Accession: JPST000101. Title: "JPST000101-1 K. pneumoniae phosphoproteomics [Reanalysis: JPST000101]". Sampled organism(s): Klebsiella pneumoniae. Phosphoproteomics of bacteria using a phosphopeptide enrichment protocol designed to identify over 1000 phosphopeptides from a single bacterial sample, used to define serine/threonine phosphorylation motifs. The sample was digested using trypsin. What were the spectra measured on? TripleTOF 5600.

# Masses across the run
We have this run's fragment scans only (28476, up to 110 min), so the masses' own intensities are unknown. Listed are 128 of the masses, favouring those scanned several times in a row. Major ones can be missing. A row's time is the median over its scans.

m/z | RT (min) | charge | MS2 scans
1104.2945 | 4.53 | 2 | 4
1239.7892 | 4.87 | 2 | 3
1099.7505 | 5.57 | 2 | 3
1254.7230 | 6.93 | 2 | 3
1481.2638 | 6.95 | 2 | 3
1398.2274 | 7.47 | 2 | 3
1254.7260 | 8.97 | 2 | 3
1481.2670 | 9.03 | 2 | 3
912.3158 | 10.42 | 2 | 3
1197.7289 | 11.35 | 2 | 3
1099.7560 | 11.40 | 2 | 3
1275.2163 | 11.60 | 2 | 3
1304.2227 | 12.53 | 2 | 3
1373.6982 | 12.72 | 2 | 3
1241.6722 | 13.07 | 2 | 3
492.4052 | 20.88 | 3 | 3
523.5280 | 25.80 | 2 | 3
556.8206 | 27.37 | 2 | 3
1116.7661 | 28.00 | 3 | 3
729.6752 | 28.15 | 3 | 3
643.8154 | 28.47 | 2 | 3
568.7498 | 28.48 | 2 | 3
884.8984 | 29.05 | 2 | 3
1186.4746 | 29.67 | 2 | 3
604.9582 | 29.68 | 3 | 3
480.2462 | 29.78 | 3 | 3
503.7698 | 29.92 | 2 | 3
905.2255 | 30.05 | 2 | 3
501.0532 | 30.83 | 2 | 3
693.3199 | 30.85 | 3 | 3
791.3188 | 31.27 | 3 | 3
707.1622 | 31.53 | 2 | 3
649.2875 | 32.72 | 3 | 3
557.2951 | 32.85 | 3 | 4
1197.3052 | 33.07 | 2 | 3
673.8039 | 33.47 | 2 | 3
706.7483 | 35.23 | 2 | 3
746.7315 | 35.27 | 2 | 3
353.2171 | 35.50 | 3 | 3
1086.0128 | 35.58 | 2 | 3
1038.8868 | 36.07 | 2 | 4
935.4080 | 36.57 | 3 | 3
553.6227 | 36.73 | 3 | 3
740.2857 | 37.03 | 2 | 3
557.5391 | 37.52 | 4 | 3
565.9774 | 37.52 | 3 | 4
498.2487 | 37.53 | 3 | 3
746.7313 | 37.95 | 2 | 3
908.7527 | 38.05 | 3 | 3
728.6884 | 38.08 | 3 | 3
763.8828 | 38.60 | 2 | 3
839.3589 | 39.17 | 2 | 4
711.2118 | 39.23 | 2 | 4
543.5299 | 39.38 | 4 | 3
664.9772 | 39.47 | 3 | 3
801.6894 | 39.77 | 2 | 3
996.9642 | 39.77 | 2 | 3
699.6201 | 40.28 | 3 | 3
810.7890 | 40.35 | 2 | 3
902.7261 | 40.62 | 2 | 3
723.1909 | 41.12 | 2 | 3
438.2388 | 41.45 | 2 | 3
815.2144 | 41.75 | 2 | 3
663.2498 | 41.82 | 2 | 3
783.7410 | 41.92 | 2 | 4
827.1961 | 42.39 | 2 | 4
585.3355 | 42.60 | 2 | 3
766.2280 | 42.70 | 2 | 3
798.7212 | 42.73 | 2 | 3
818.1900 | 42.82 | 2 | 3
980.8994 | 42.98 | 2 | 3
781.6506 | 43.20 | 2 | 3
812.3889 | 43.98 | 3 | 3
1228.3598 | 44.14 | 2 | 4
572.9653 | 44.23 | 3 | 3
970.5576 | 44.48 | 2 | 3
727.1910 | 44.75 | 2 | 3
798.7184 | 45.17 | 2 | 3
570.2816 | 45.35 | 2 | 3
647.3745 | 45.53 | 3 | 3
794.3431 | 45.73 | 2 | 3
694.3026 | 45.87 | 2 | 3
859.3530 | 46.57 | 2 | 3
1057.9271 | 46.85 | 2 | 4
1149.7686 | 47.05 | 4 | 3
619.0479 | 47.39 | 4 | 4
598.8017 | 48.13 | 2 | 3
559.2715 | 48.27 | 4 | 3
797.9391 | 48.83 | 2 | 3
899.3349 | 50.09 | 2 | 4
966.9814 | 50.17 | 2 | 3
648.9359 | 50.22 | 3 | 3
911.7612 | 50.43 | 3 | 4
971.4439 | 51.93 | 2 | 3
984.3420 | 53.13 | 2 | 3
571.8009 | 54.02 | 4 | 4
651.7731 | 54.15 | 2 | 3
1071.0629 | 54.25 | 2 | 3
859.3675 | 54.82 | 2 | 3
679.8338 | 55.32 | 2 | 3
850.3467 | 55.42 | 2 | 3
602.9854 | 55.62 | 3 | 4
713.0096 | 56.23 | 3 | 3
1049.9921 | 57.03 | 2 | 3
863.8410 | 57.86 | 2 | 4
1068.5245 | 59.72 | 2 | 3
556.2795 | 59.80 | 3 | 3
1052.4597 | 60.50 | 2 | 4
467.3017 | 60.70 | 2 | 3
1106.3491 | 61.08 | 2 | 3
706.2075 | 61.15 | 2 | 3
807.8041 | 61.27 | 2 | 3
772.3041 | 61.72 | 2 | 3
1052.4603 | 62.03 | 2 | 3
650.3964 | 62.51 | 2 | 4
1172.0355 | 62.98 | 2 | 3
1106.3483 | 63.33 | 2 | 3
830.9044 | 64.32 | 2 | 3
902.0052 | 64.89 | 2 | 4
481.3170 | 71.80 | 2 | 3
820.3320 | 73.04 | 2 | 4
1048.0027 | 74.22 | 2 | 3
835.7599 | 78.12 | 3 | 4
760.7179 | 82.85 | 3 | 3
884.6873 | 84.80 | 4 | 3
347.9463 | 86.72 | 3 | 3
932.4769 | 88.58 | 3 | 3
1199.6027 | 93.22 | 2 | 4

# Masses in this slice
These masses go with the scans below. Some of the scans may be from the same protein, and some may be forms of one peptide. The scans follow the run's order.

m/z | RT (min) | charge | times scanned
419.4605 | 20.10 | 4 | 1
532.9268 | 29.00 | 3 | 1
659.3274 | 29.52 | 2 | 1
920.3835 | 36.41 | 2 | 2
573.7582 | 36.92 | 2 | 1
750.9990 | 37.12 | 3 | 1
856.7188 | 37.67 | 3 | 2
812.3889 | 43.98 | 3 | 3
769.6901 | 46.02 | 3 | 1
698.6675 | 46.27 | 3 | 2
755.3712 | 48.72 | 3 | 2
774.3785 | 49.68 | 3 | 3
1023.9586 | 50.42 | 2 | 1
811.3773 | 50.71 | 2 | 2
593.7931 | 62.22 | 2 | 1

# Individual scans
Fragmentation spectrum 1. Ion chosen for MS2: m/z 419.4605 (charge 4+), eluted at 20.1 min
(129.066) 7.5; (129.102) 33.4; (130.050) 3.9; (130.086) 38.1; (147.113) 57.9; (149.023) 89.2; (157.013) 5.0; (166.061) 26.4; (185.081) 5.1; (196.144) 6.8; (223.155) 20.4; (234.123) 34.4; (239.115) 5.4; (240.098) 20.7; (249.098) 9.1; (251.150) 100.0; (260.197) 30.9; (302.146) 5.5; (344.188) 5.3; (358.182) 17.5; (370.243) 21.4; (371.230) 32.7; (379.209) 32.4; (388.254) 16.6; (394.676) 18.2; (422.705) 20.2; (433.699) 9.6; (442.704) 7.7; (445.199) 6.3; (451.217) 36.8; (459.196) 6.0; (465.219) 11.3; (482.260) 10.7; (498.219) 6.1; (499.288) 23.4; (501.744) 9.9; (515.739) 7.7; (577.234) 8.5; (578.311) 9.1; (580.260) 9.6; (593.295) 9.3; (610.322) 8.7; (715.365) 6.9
Hits:
#1 LHQAQHEGEEQQLK | 99%
Ions assigned: y1-H2O+ = 129.102; y1-NH3+ = 130.086; y1+ = 147.113; a2+ = 223.155; b2+ = 251.150; y2+ = 260.197; b6++ = 358.182; y3-H2O+ = 370.243; y3-NH3+ = 371.230; b3+ = 379.209; y3+ = 388.254; b7++ = 422.705; b8-NH3++ = 442.704; b8++ = 451.217; int(HQAQ) = 465.219; y4-NH3+ = 499.288; b9++ = 515.739; b10++ = 580.260; b6+ = 715.365

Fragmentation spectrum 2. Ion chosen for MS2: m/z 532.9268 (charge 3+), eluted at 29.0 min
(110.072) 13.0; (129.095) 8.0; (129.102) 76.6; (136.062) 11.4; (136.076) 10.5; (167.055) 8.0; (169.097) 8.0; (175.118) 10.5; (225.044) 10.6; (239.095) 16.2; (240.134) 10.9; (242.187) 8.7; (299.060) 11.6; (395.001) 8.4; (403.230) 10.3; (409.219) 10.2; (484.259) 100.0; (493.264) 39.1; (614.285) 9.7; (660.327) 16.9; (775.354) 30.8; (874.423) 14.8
Hits:
#1 KIS(ph)ADKVDQEVER | 99%
Ions assigned: y1+ = 175.118; b2+ = 242.187; y3+ = 403.230; b9-H3PO4++ = 484.259; y5+ = 660.327; y6+ = 775.354; y7+ = 874.423

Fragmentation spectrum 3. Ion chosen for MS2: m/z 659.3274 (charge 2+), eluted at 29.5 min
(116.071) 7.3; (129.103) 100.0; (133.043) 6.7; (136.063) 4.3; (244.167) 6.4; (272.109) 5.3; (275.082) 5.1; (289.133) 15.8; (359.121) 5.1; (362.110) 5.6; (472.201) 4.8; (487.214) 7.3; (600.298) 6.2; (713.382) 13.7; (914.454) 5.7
Hits:
#1 KNEDILSNC(cam)KP | 99%
Ions assigned: y1+ = 116.071; imm(C(cam)) = 133.043; y2+ = 244.167; int(NED) = 359.121; int(SNC(cam)) = 362.110; int(NEDI) = 472.201; b4+ = 487.214; b5+ = 600.298; b6+ = 713.382; b8+ = 914.454

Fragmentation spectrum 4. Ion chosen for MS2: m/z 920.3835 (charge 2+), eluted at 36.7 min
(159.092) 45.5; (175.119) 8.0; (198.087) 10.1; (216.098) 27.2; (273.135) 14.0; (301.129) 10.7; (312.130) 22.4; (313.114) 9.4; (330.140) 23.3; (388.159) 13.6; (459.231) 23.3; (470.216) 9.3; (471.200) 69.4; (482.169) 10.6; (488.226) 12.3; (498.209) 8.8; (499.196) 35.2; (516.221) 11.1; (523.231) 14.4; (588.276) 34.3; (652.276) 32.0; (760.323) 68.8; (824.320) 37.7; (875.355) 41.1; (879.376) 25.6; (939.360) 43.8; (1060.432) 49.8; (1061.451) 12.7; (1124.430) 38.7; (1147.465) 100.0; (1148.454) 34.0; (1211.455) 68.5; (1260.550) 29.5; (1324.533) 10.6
Hits:
#1 QSNWLSGQN(deam)GDEGGSM(ox)R | 99%
Ions assigned: imm(W) = 159.092; y1+ = 175.119; b2-H2O+ = 198.087; b2+ = 216.098; int(NW-CO) = 273.135; int(NW) = 301.129; b3-H2O+ = 312.130; b3-NH3+ = 313.114; b3+ = 330.140; int(SNW) = 388.159; y5-CH4SO+ = 459.231; a4+ = 488.226; b4-H2O+ = 498.209; b4-NH3+ = 499.196; b4+ = 516.221; y5+ = 523.231; y6-CH4SO+ = 588.276; y6+ = 652.276; y8-CH4SO+ = 760.323; y8+ = 824.320; y9-CH4SO+ = 875.355; y9+ = 939.360; y11-CH4SO+ = 1060.432; y11+ = 1124.430; y12-CH4SO+ = 1147.465; y12+ = 1211.455; y13-CH4SO+ = 1260.550; y13+ = 1324.533

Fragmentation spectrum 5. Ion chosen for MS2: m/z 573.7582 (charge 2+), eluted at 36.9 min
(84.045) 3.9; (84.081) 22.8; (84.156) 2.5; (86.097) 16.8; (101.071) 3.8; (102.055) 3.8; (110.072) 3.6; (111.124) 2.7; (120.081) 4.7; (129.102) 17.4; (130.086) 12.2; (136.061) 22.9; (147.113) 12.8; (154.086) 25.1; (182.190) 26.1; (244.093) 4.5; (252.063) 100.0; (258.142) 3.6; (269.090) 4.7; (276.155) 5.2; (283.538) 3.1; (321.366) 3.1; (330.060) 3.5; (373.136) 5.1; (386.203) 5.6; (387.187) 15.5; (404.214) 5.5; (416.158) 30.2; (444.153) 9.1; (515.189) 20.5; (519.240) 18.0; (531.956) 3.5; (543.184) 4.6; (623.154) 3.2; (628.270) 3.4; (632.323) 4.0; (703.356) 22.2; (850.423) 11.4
Hits:
#1 Y(ph)LSLAENEK | 50%
#2 YLS(ph)LAENEK | 40%
#3 Y(ph)LSALENEK | 5%
Ions assigned (top candidate): imm(E-H2O) = 84.045; imm(K-NH3) = 84.081; imm(L/I) = 86.097; imm(E) = 102.055; y1-H2O+ = 129.102; y1-NH3+ = 130.086; y1+ = 147.113; y2-H2O+ = 258.142; y2+ = 276.155; int(ENE) = 373.136; y7-NH3++ = 387.187; a3+ = 416.158; b3+ = 444.153; y4+ = 519.240; b5+ = 628.270; y6+ = 703.356

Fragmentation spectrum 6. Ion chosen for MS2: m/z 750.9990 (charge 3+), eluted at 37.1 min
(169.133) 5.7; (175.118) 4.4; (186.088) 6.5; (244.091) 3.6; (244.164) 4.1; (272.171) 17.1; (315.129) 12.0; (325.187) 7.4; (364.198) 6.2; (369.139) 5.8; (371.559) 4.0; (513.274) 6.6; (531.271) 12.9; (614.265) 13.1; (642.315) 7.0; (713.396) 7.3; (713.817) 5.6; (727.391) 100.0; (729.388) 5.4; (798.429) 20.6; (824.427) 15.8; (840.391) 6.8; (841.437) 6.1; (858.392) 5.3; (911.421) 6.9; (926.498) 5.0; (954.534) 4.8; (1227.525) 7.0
Hits:
#1 NRLEES(ph)EASNDQAPVQMPR | 55%
#2 NRLEESEAS(ph)NDQAPVQMPR | 45%
These differ only in where the modification sits.
Ions assigned (top candidate): y1+ = 175.118; int(DQ) = 244.091; y2+ = 272.171; int(DQA) = 315.129; int(PVQ) = 325.187; y6++ = 364.198; b4+ = 513.274; y4+ = 531.271; b11-H3PO4++ = 614.265; b5+ = 642.315; b13-H3PO4++ = 713.817; y6+ = 727.391; y7+ = 798.429; b7-H3PO4+ = 840.391; b8-H3PO4+ = 911.421; y8+ = 926.498; b11-H3PO4+ = 1227.525

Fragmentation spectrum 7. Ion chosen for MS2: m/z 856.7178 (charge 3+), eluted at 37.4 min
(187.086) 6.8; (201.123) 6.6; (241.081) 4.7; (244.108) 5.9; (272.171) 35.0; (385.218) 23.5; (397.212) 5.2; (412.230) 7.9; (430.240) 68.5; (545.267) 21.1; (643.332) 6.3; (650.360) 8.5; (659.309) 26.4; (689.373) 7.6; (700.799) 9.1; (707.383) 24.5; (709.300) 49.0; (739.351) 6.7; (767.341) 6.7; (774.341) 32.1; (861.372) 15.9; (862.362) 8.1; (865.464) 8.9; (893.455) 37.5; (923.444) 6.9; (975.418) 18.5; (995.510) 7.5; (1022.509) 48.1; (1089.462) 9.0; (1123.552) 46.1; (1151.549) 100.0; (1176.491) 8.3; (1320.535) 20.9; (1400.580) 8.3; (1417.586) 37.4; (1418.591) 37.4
Hits:
#1 EVRPPAGWEEPGSSNNSDNN(deam)GTPR | 99%
Ions assigned: a2+ = 201.123; int(GW) = 244.108; y2+ = 272.171; b3+ = 385.218; y4-H2O+ = 412.230; y4+ = 430.240; y5+ = 545.267; b6+ = 650.360; y6+ = 659.309; b7-H2O+ = 689.373; y14-NH3++ = 700.799; b7+ = 707.383; y14++ = 709.300; y7+ = 774.341; y8+ = 861.372; a8+ = 865.464; b8+ = 893.455; y9+ = 975.418; b9+ = 1022.509; y10+ = 1089.462; a10+ = 1123.552; b10+ = 1151.549; y11+ = 1176.491; y13+ = 1320.535; y14-NH3+ = 1400.580; y14+ = 1417.586; y14+ isotope = 1418.591

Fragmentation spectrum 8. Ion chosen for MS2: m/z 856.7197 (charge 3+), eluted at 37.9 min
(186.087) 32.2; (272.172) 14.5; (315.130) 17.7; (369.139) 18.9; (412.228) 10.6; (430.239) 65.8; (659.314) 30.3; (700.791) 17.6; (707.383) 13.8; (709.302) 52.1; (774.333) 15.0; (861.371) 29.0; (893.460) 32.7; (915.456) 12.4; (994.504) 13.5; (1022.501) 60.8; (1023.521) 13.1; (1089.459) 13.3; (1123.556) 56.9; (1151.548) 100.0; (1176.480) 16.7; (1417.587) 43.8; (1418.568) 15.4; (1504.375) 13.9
The same precursor as scan 7. Shared peaks include scan 7's y4+, y6+, y7+, y8+, y10+, y11+, y14+ and y14++.
Hits:
#1 EVRPPAGWEEPGSSNNSDNN(deam)GTPR | 90%
Ions assigned: y2+ = 272.172; y4-H2O+ = 412.228; y4+ = 430.239; y6+ = 659.314; y14-NH3++ = 700.791; b7+ = 707.383; y14++ = 709.302; y7+ = 774.333; y8+ = 861.371; b8+ = 893.460; a9+ = 994.504; b9+ = 1022.501; y10+ = 1089.459; a10+ = 1123.556; b10+ = 1151.548; y11+ = 1176.480; y14+ = 1417.587

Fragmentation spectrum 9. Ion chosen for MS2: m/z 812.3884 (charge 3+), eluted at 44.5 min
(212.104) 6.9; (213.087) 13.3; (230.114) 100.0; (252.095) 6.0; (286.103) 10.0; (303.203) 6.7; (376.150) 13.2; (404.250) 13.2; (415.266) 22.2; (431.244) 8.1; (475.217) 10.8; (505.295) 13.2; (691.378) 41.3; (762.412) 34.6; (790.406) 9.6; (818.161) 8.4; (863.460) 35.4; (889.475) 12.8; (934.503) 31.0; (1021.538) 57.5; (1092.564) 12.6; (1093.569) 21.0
Hits:
#1 KTGKPDYVTDS(ph)AASATAWTTGVK | 60%
#2 KTGKPDYVT(ph)DSAASATAWTTGVK | 40%
These differ only in where the modification sits.
Ions assigned (top candidate): int(AAS-H2O) = 212.104; int(PD) = 213.087; int(AAS) = 230.114; y3+ = 303.203; int(PDY) = 376.150; y4+ = 404.250; b4+ = 415.266; int(PDYV) = 475.217; y5+ = 505.295; y6+ = 691.378; y7+ = 762.412; b7+ = 790.406; y8+ = 863.460; b8+ = 889.475; y9+ = 934.503; y10+ = 1021.538; y11+ = 1092.564

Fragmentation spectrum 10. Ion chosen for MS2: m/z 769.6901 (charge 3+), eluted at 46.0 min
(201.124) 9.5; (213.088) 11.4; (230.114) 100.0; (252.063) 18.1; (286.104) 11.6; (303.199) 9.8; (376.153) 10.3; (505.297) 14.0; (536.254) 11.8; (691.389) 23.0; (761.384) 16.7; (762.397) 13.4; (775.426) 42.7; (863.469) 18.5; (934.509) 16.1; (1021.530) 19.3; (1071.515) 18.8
Hits:
#1 TGKPDYVTDS(ph)AASATAWTTGVK | 65%
#2 TGKPDYVT(ph)DSAASATAWTTGVK | 20%
These differ only in where the modification sits.
Ions assigned (top candidate): int(AAS) = 230.114; y3+ = 303.199; int(PDY) = 376.153; y5+ = 505.297; y6+ = 691.389; b7+ = 761.384; y8+ = 863.469; y9+ = 934.509; y10+ = 1021.530

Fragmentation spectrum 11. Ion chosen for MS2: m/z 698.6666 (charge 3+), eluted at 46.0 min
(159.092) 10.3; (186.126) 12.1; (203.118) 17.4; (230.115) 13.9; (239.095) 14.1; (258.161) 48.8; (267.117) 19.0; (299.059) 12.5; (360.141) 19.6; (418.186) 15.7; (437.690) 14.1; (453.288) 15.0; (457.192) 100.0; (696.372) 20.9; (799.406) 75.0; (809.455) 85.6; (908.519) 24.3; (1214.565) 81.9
Hits:
#1 KGGPLADGIVITPS(ph)HNPPED | 65%
#2 KGGPLADGIVIT(ph)PSHNPPED | 25%
These differ only in where the modification sits.
Ions assigned (top candidate): b2+ = 186.126; y3+ = 360.141; y8-H3PO4++ = 437.690; b5+ = 453.288; y4+ = 457.192; b8+ = 696.372; b9+ = 809.455; b10+ = 908.519

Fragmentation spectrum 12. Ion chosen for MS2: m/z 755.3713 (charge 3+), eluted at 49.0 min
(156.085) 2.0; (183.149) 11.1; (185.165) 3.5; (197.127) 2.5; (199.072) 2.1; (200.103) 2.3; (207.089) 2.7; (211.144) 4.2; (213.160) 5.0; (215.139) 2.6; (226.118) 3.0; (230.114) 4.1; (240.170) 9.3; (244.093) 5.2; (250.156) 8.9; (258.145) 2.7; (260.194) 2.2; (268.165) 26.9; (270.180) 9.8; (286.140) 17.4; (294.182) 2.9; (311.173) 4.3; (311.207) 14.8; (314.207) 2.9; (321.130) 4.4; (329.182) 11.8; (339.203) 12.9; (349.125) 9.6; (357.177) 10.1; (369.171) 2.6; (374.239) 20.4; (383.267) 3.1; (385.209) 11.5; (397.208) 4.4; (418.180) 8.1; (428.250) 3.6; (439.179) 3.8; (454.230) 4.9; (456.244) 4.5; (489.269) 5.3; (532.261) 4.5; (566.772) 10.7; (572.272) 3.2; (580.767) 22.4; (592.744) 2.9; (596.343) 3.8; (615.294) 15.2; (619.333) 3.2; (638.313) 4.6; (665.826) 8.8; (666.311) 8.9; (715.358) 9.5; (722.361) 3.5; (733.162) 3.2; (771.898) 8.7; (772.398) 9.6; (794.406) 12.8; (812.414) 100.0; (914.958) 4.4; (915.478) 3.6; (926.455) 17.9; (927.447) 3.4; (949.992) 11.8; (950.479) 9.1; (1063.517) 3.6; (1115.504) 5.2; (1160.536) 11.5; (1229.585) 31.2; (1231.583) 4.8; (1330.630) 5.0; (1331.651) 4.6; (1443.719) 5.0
Hits:
#1 GPLADGIVITPS(ph)HNPPEDGGIK | 98%
Ions assigned: int(PL-CO) = 183.149; int(IV-CO) = 185.165; int(IT-H2O) = 197.127; int(PL) = 211.144; int(IV) = 213.160; int(IT) = 215.139; a3+ = 240.170; int(ADG) = 244.093; b3-H2O+ = 250.156; y2+ = 260.194; b3+ = 268.165; int(GIV) = 270.180; int(DGI) = 286.140; a4+ = 311.207; int(VIT) = 314.207; b4+ = 339.203; int(LADG) = 357.177; y4+ = 374.239; int(GIVI) = 383.267; int(DGIV) = 385.209; int(PLAD) = 397.208; int(PPED) = 439.179; b5+ = 454.230; y5+ = 489.269; y10++ = 532.261; y11-H3PO4++ = 566.772; y12-H3PO4++ = 615.294; y13-H3PO4++ = 665.826; y19+++ = 666.311; y7+ = 715.358; y14-H3PO4++ = 722.361; y15-H3PO4++ = 771.898; y15-H3PO4++ isotope = 772.398; y8-H2O+ = 794.406; y8+ = 812.414; y9+ = 926.455; y19-H3PO4++ = 949.992; y10+ = 1063.517; y12-H3PO4+ = 1229.585; y13-H3PO4+ = 1330.630; y14-H3PO4+ = 1443.719

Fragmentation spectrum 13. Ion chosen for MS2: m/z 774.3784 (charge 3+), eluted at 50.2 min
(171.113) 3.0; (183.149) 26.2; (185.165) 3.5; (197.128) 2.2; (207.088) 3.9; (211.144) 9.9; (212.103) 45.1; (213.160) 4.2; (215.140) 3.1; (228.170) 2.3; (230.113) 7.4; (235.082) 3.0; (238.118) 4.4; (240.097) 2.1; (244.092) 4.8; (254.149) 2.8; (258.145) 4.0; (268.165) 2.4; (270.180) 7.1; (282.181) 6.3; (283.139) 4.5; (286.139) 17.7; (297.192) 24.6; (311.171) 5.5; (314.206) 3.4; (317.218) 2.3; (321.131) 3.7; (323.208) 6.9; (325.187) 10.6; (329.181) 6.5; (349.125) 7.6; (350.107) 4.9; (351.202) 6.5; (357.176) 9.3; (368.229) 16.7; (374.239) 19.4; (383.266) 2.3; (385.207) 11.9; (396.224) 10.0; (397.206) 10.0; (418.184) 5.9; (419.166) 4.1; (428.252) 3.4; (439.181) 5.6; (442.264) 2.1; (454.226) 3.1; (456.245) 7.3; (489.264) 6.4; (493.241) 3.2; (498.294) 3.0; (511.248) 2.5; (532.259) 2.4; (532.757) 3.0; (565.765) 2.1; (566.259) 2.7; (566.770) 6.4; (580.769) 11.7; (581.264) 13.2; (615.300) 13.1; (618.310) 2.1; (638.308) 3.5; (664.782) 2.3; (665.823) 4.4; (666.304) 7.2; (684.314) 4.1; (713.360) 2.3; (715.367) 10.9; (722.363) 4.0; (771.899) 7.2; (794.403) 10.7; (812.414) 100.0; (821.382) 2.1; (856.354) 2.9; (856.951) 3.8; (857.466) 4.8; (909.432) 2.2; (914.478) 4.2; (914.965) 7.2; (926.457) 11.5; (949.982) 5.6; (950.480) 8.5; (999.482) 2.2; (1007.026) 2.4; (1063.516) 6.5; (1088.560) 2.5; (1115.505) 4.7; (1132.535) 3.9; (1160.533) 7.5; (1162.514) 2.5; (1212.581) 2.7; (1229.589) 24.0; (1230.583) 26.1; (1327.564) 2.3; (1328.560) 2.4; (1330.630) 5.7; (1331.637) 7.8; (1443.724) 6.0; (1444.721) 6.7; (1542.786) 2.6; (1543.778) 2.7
Against scan 12, this peptide measures about 57.02 Da heavier. Shared peaks include that scan's y4+, y5+, y7+, y8+, y9+, y10+ and y10++. Shifted by that mass: that scan's b3+ to 325.187 (b4+ here), b4+ to 396.224 (b5+ here), b5+ to 511.248 (b6+ here), y2+ to 317.218 (y3+ here).
Hits:
#1 GGPLADGIVITPS(ph)HNPPEDGGIK | 99%
Ions assigned: int(GI) = 171.113; int(PL-CO) = 183.149; int(IV-CO) = 185.165; int(IT-H2O) = 197.128; int(PL) = 211.144; b3+ = 212.103; int(IV) = 213.160; int(IT) = 215.140; int(ADG) = 244.092; int(GPL) = 268.165; int(GIV) = 270.180; int(PLA) = 282.181; int(DGI) = 286.139; a4+ = 297.192; int(VIT) = 314.206; y3+ = 317.218; b4+ = 325.187; int(LADG) = 357.176; a5+ = 368.229; y4+ = 374.239; int(GIVI) = 383.266; int(DGIV) = 385.207; b5+ = 396.224; int(PLAD) = 397.206; int(PPED) = 439.181; int(PLADG) = 454.226; y5+ = 489.264; b6-H2O+ = 493.241; b6+ = 511.248; y10++ = 532.259; y10++ isotope = 532.757; y11-H3PO4++ = 566.770; y12-H3PO4++ = 615.300; y6+ = 618.310; y13-H3PO4++ = 665.823; y7+ = 715.367; y14-H3PO4++ = 722.363; y15-H3PO4++ = 771.899; y8-H2O+ = 794.403; y8+ = 812.414; y17-H3PO4++ = 856.951; y9-NH3+ = 909.432; y9+ = 926.457; y19-H3PO4++ = 949.982; y19-H3PO4++ isotope = 950.480; y10+ = 1063.516; y12-H3PO4+ = 1229.589; y12-H3PO4+ isotope = 1230.583; y12+ = 1327.564; y12+ isotope = 1328.560; y13-H3PO4+ = 1330.630; y13-H3PO4+ isotope = 1331.637; y14-H3PO4+ = 1443.724; y14-H3PO4+ isotope = 1444.721; y15-H3PO4+ = 1542.786; y15-H3PO4+ isotope = 1543.778

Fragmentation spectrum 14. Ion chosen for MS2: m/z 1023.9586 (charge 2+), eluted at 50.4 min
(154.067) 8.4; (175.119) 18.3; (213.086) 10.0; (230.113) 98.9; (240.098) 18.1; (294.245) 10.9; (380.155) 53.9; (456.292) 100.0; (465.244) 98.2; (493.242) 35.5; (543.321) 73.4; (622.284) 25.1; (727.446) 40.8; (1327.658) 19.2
Hits:
#1 (pyro)-QQAS(ph)LEEQNNDALSPAIR | 90%
Ions assigned: y1+ = 175.119; b2+ = 240.098; b4-H3PO4+ = 380.155; y4+ = 456.292; b5-H3PO4+ = 493.242; y5+ = 543.321; b6-H3PO4+ = 622.284; y7+ = 727.446; y12+ = 1327.658

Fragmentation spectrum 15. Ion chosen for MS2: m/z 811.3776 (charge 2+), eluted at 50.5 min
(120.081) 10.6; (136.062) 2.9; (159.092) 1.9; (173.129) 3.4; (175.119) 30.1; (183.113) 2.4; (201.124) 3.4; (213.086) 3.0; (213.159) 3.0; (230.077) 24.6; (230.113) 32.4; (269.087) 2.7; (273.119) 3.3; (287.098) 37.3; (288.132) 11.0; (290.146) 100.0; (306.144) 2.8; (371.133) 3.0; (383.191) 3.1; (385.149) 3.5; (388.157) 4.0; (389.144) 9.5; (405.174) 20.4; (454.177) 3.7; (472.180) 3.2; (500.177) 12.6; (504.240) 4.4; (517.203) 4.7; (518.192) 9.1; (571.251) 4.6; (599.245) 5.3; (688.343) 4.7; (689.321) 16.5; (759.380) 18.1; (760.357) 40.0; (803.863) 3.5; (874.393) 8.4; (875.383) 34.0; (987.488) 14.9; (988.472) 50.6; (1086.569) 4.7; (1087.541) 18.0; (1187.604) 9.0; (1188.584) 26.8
Hits:
#1 DNGFTVLDAGQVN(deam)DR | 99%
Ions assigned: imm(F) = 120.081; int(TV-CO) = 173.129; y1+ = 175.119; int(TV-H2O) = 183.113; int(TV) = 201.124; int(VL) = 213.159; b2+ = 230.077; b3-H2O+ = 269.087; y2-NH3+ = 273.119; b3+ = 287.098; int(GFT-H2O) = 288.132; y2+ = 290.146; int(GFT) = 306.144; y3+ = 405.174; y4+ = 504.240; b5-H2O+ = 517.203; b5-NH3+ = 518.192; y6+ = 689.321; y7+ = 760.357; y8+ = 875.383; y9+ = 988.472; y10+ = 1087.541; y11+ = 1188.584

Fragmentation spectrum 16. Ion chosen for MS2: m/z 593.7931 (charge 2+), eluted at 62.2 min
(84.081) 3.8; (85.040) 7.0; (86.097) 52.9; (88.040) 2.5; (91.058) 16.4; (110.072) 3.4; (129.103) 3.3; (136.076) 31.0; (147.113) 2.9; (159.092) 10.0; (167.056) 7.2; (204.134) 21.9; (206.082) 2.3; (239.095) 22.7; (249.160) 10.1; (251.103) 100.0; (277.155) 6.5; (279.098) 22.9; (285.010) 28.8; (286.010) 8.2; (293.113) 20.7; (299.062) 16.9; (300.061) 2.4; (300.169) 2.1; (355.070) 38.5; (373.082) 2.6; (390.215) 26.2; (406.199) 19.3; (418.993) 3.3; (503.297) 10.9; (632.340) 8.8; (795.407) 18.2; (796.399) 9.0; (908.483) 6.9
Hits:
#1 DYIYELWGK | 99%
Ions assigned: imm(K-NH3) = 84.081; imm(L/I) = 86.097; a1+ = 88.040; y1-H2O+ = 129.103; imm(Y) = 136.076; y1+ = 147.113; imm(W) = 159.092; y2+ = 204.134; int(YI-CO) = 249.160; a2+ = 251.103; int(YI) = 277.155; b2+ = 279.098; int(YE) = 293.113; int(LW) = 300.169; y3+ = 390.215; int(IYE) = 406.199; y4+ = 503.297; y5+ = 632.340; y6+ = 795.407; y7+ = 908.483

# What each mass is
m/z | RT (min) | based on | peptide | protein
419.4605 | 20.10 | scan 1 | LHQAQHEGEEQQLK | Uncharacterized protein (A0A377W872)
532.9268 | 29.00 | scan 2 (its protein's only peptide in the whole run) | KIS(ph)ADKVDQEVER | ptsI (rests on one peptide)
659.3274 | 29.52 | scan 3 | KNEDILSNC(cam)KP | Lysozyme inhibitor (A0A2X3I705)
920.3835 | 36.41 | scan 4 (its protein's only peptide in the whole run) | QSNWLSGQN(deam)GDEGGSM(ox)R | Membrane protein (A0A8D6JP39) (rests on one peptide)
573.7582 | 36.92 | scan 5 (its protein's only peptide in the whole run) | Y(ph)LSLAENEK (site uncertain) | glf (rests on one peptide)
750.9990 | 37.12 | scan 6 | NRLEES(ph)EASNDQAPVQMPR (site uncertain) | Z-ring associated protein G (A0A5C2LNC0)
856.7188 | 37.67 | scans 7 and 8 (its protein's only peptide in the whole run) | EVRPPAGWEEPGSSNNSDNN(deam)GTPR | hflB (rests on one peptide)
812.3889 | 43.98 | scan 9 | KTGKPDYVTDS(ph)AASATAWTTGVK (site uncertain) | phoA
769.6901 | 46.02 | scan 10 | TGKPDYVTDS(ph)AASATAWTTGVK (site uncertain) | phoA
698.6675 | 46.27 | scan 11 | KGGPLADGIVITPS(ph)HNPPED (site uncertain) | pgm
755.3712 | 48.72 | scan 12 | GPLADGIVITPS(ph)HNPPEDGGIK | pgm
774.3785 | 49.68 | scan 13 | GGPLADGIVITPS(ph)HNPPEDGGIK | pgm
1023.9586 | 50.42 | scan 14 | (pyro)-QQAS(ph)LEEQNNDALSPAIR | odhB
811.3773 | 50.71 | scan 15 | DNGFTVLDAGQVN(deam)DR | speB
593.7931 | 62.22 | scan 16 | DYIYELWGK | Lysozyme inhibitor (A0A2X3I705)

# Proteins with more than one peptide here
- Scans 3 and 16: 2 peptides of Lysozyme inhibitor (NCTC9645_06446, A0A2X3I705). These scans cover residues 74-82 and 95-105 of its 105 residues.
- Scans 9 and 10: 2 peptides of Alkaline phosphatase (phoA, A0A378CGK1). These scans cover residues 114-136 of its 503 residues.
- Scans 11, 12 and 13: 3 peptides of Phosphoglucomutase (pgm, A0A332H176). These scans cover residues 133-156 of its 546 residues.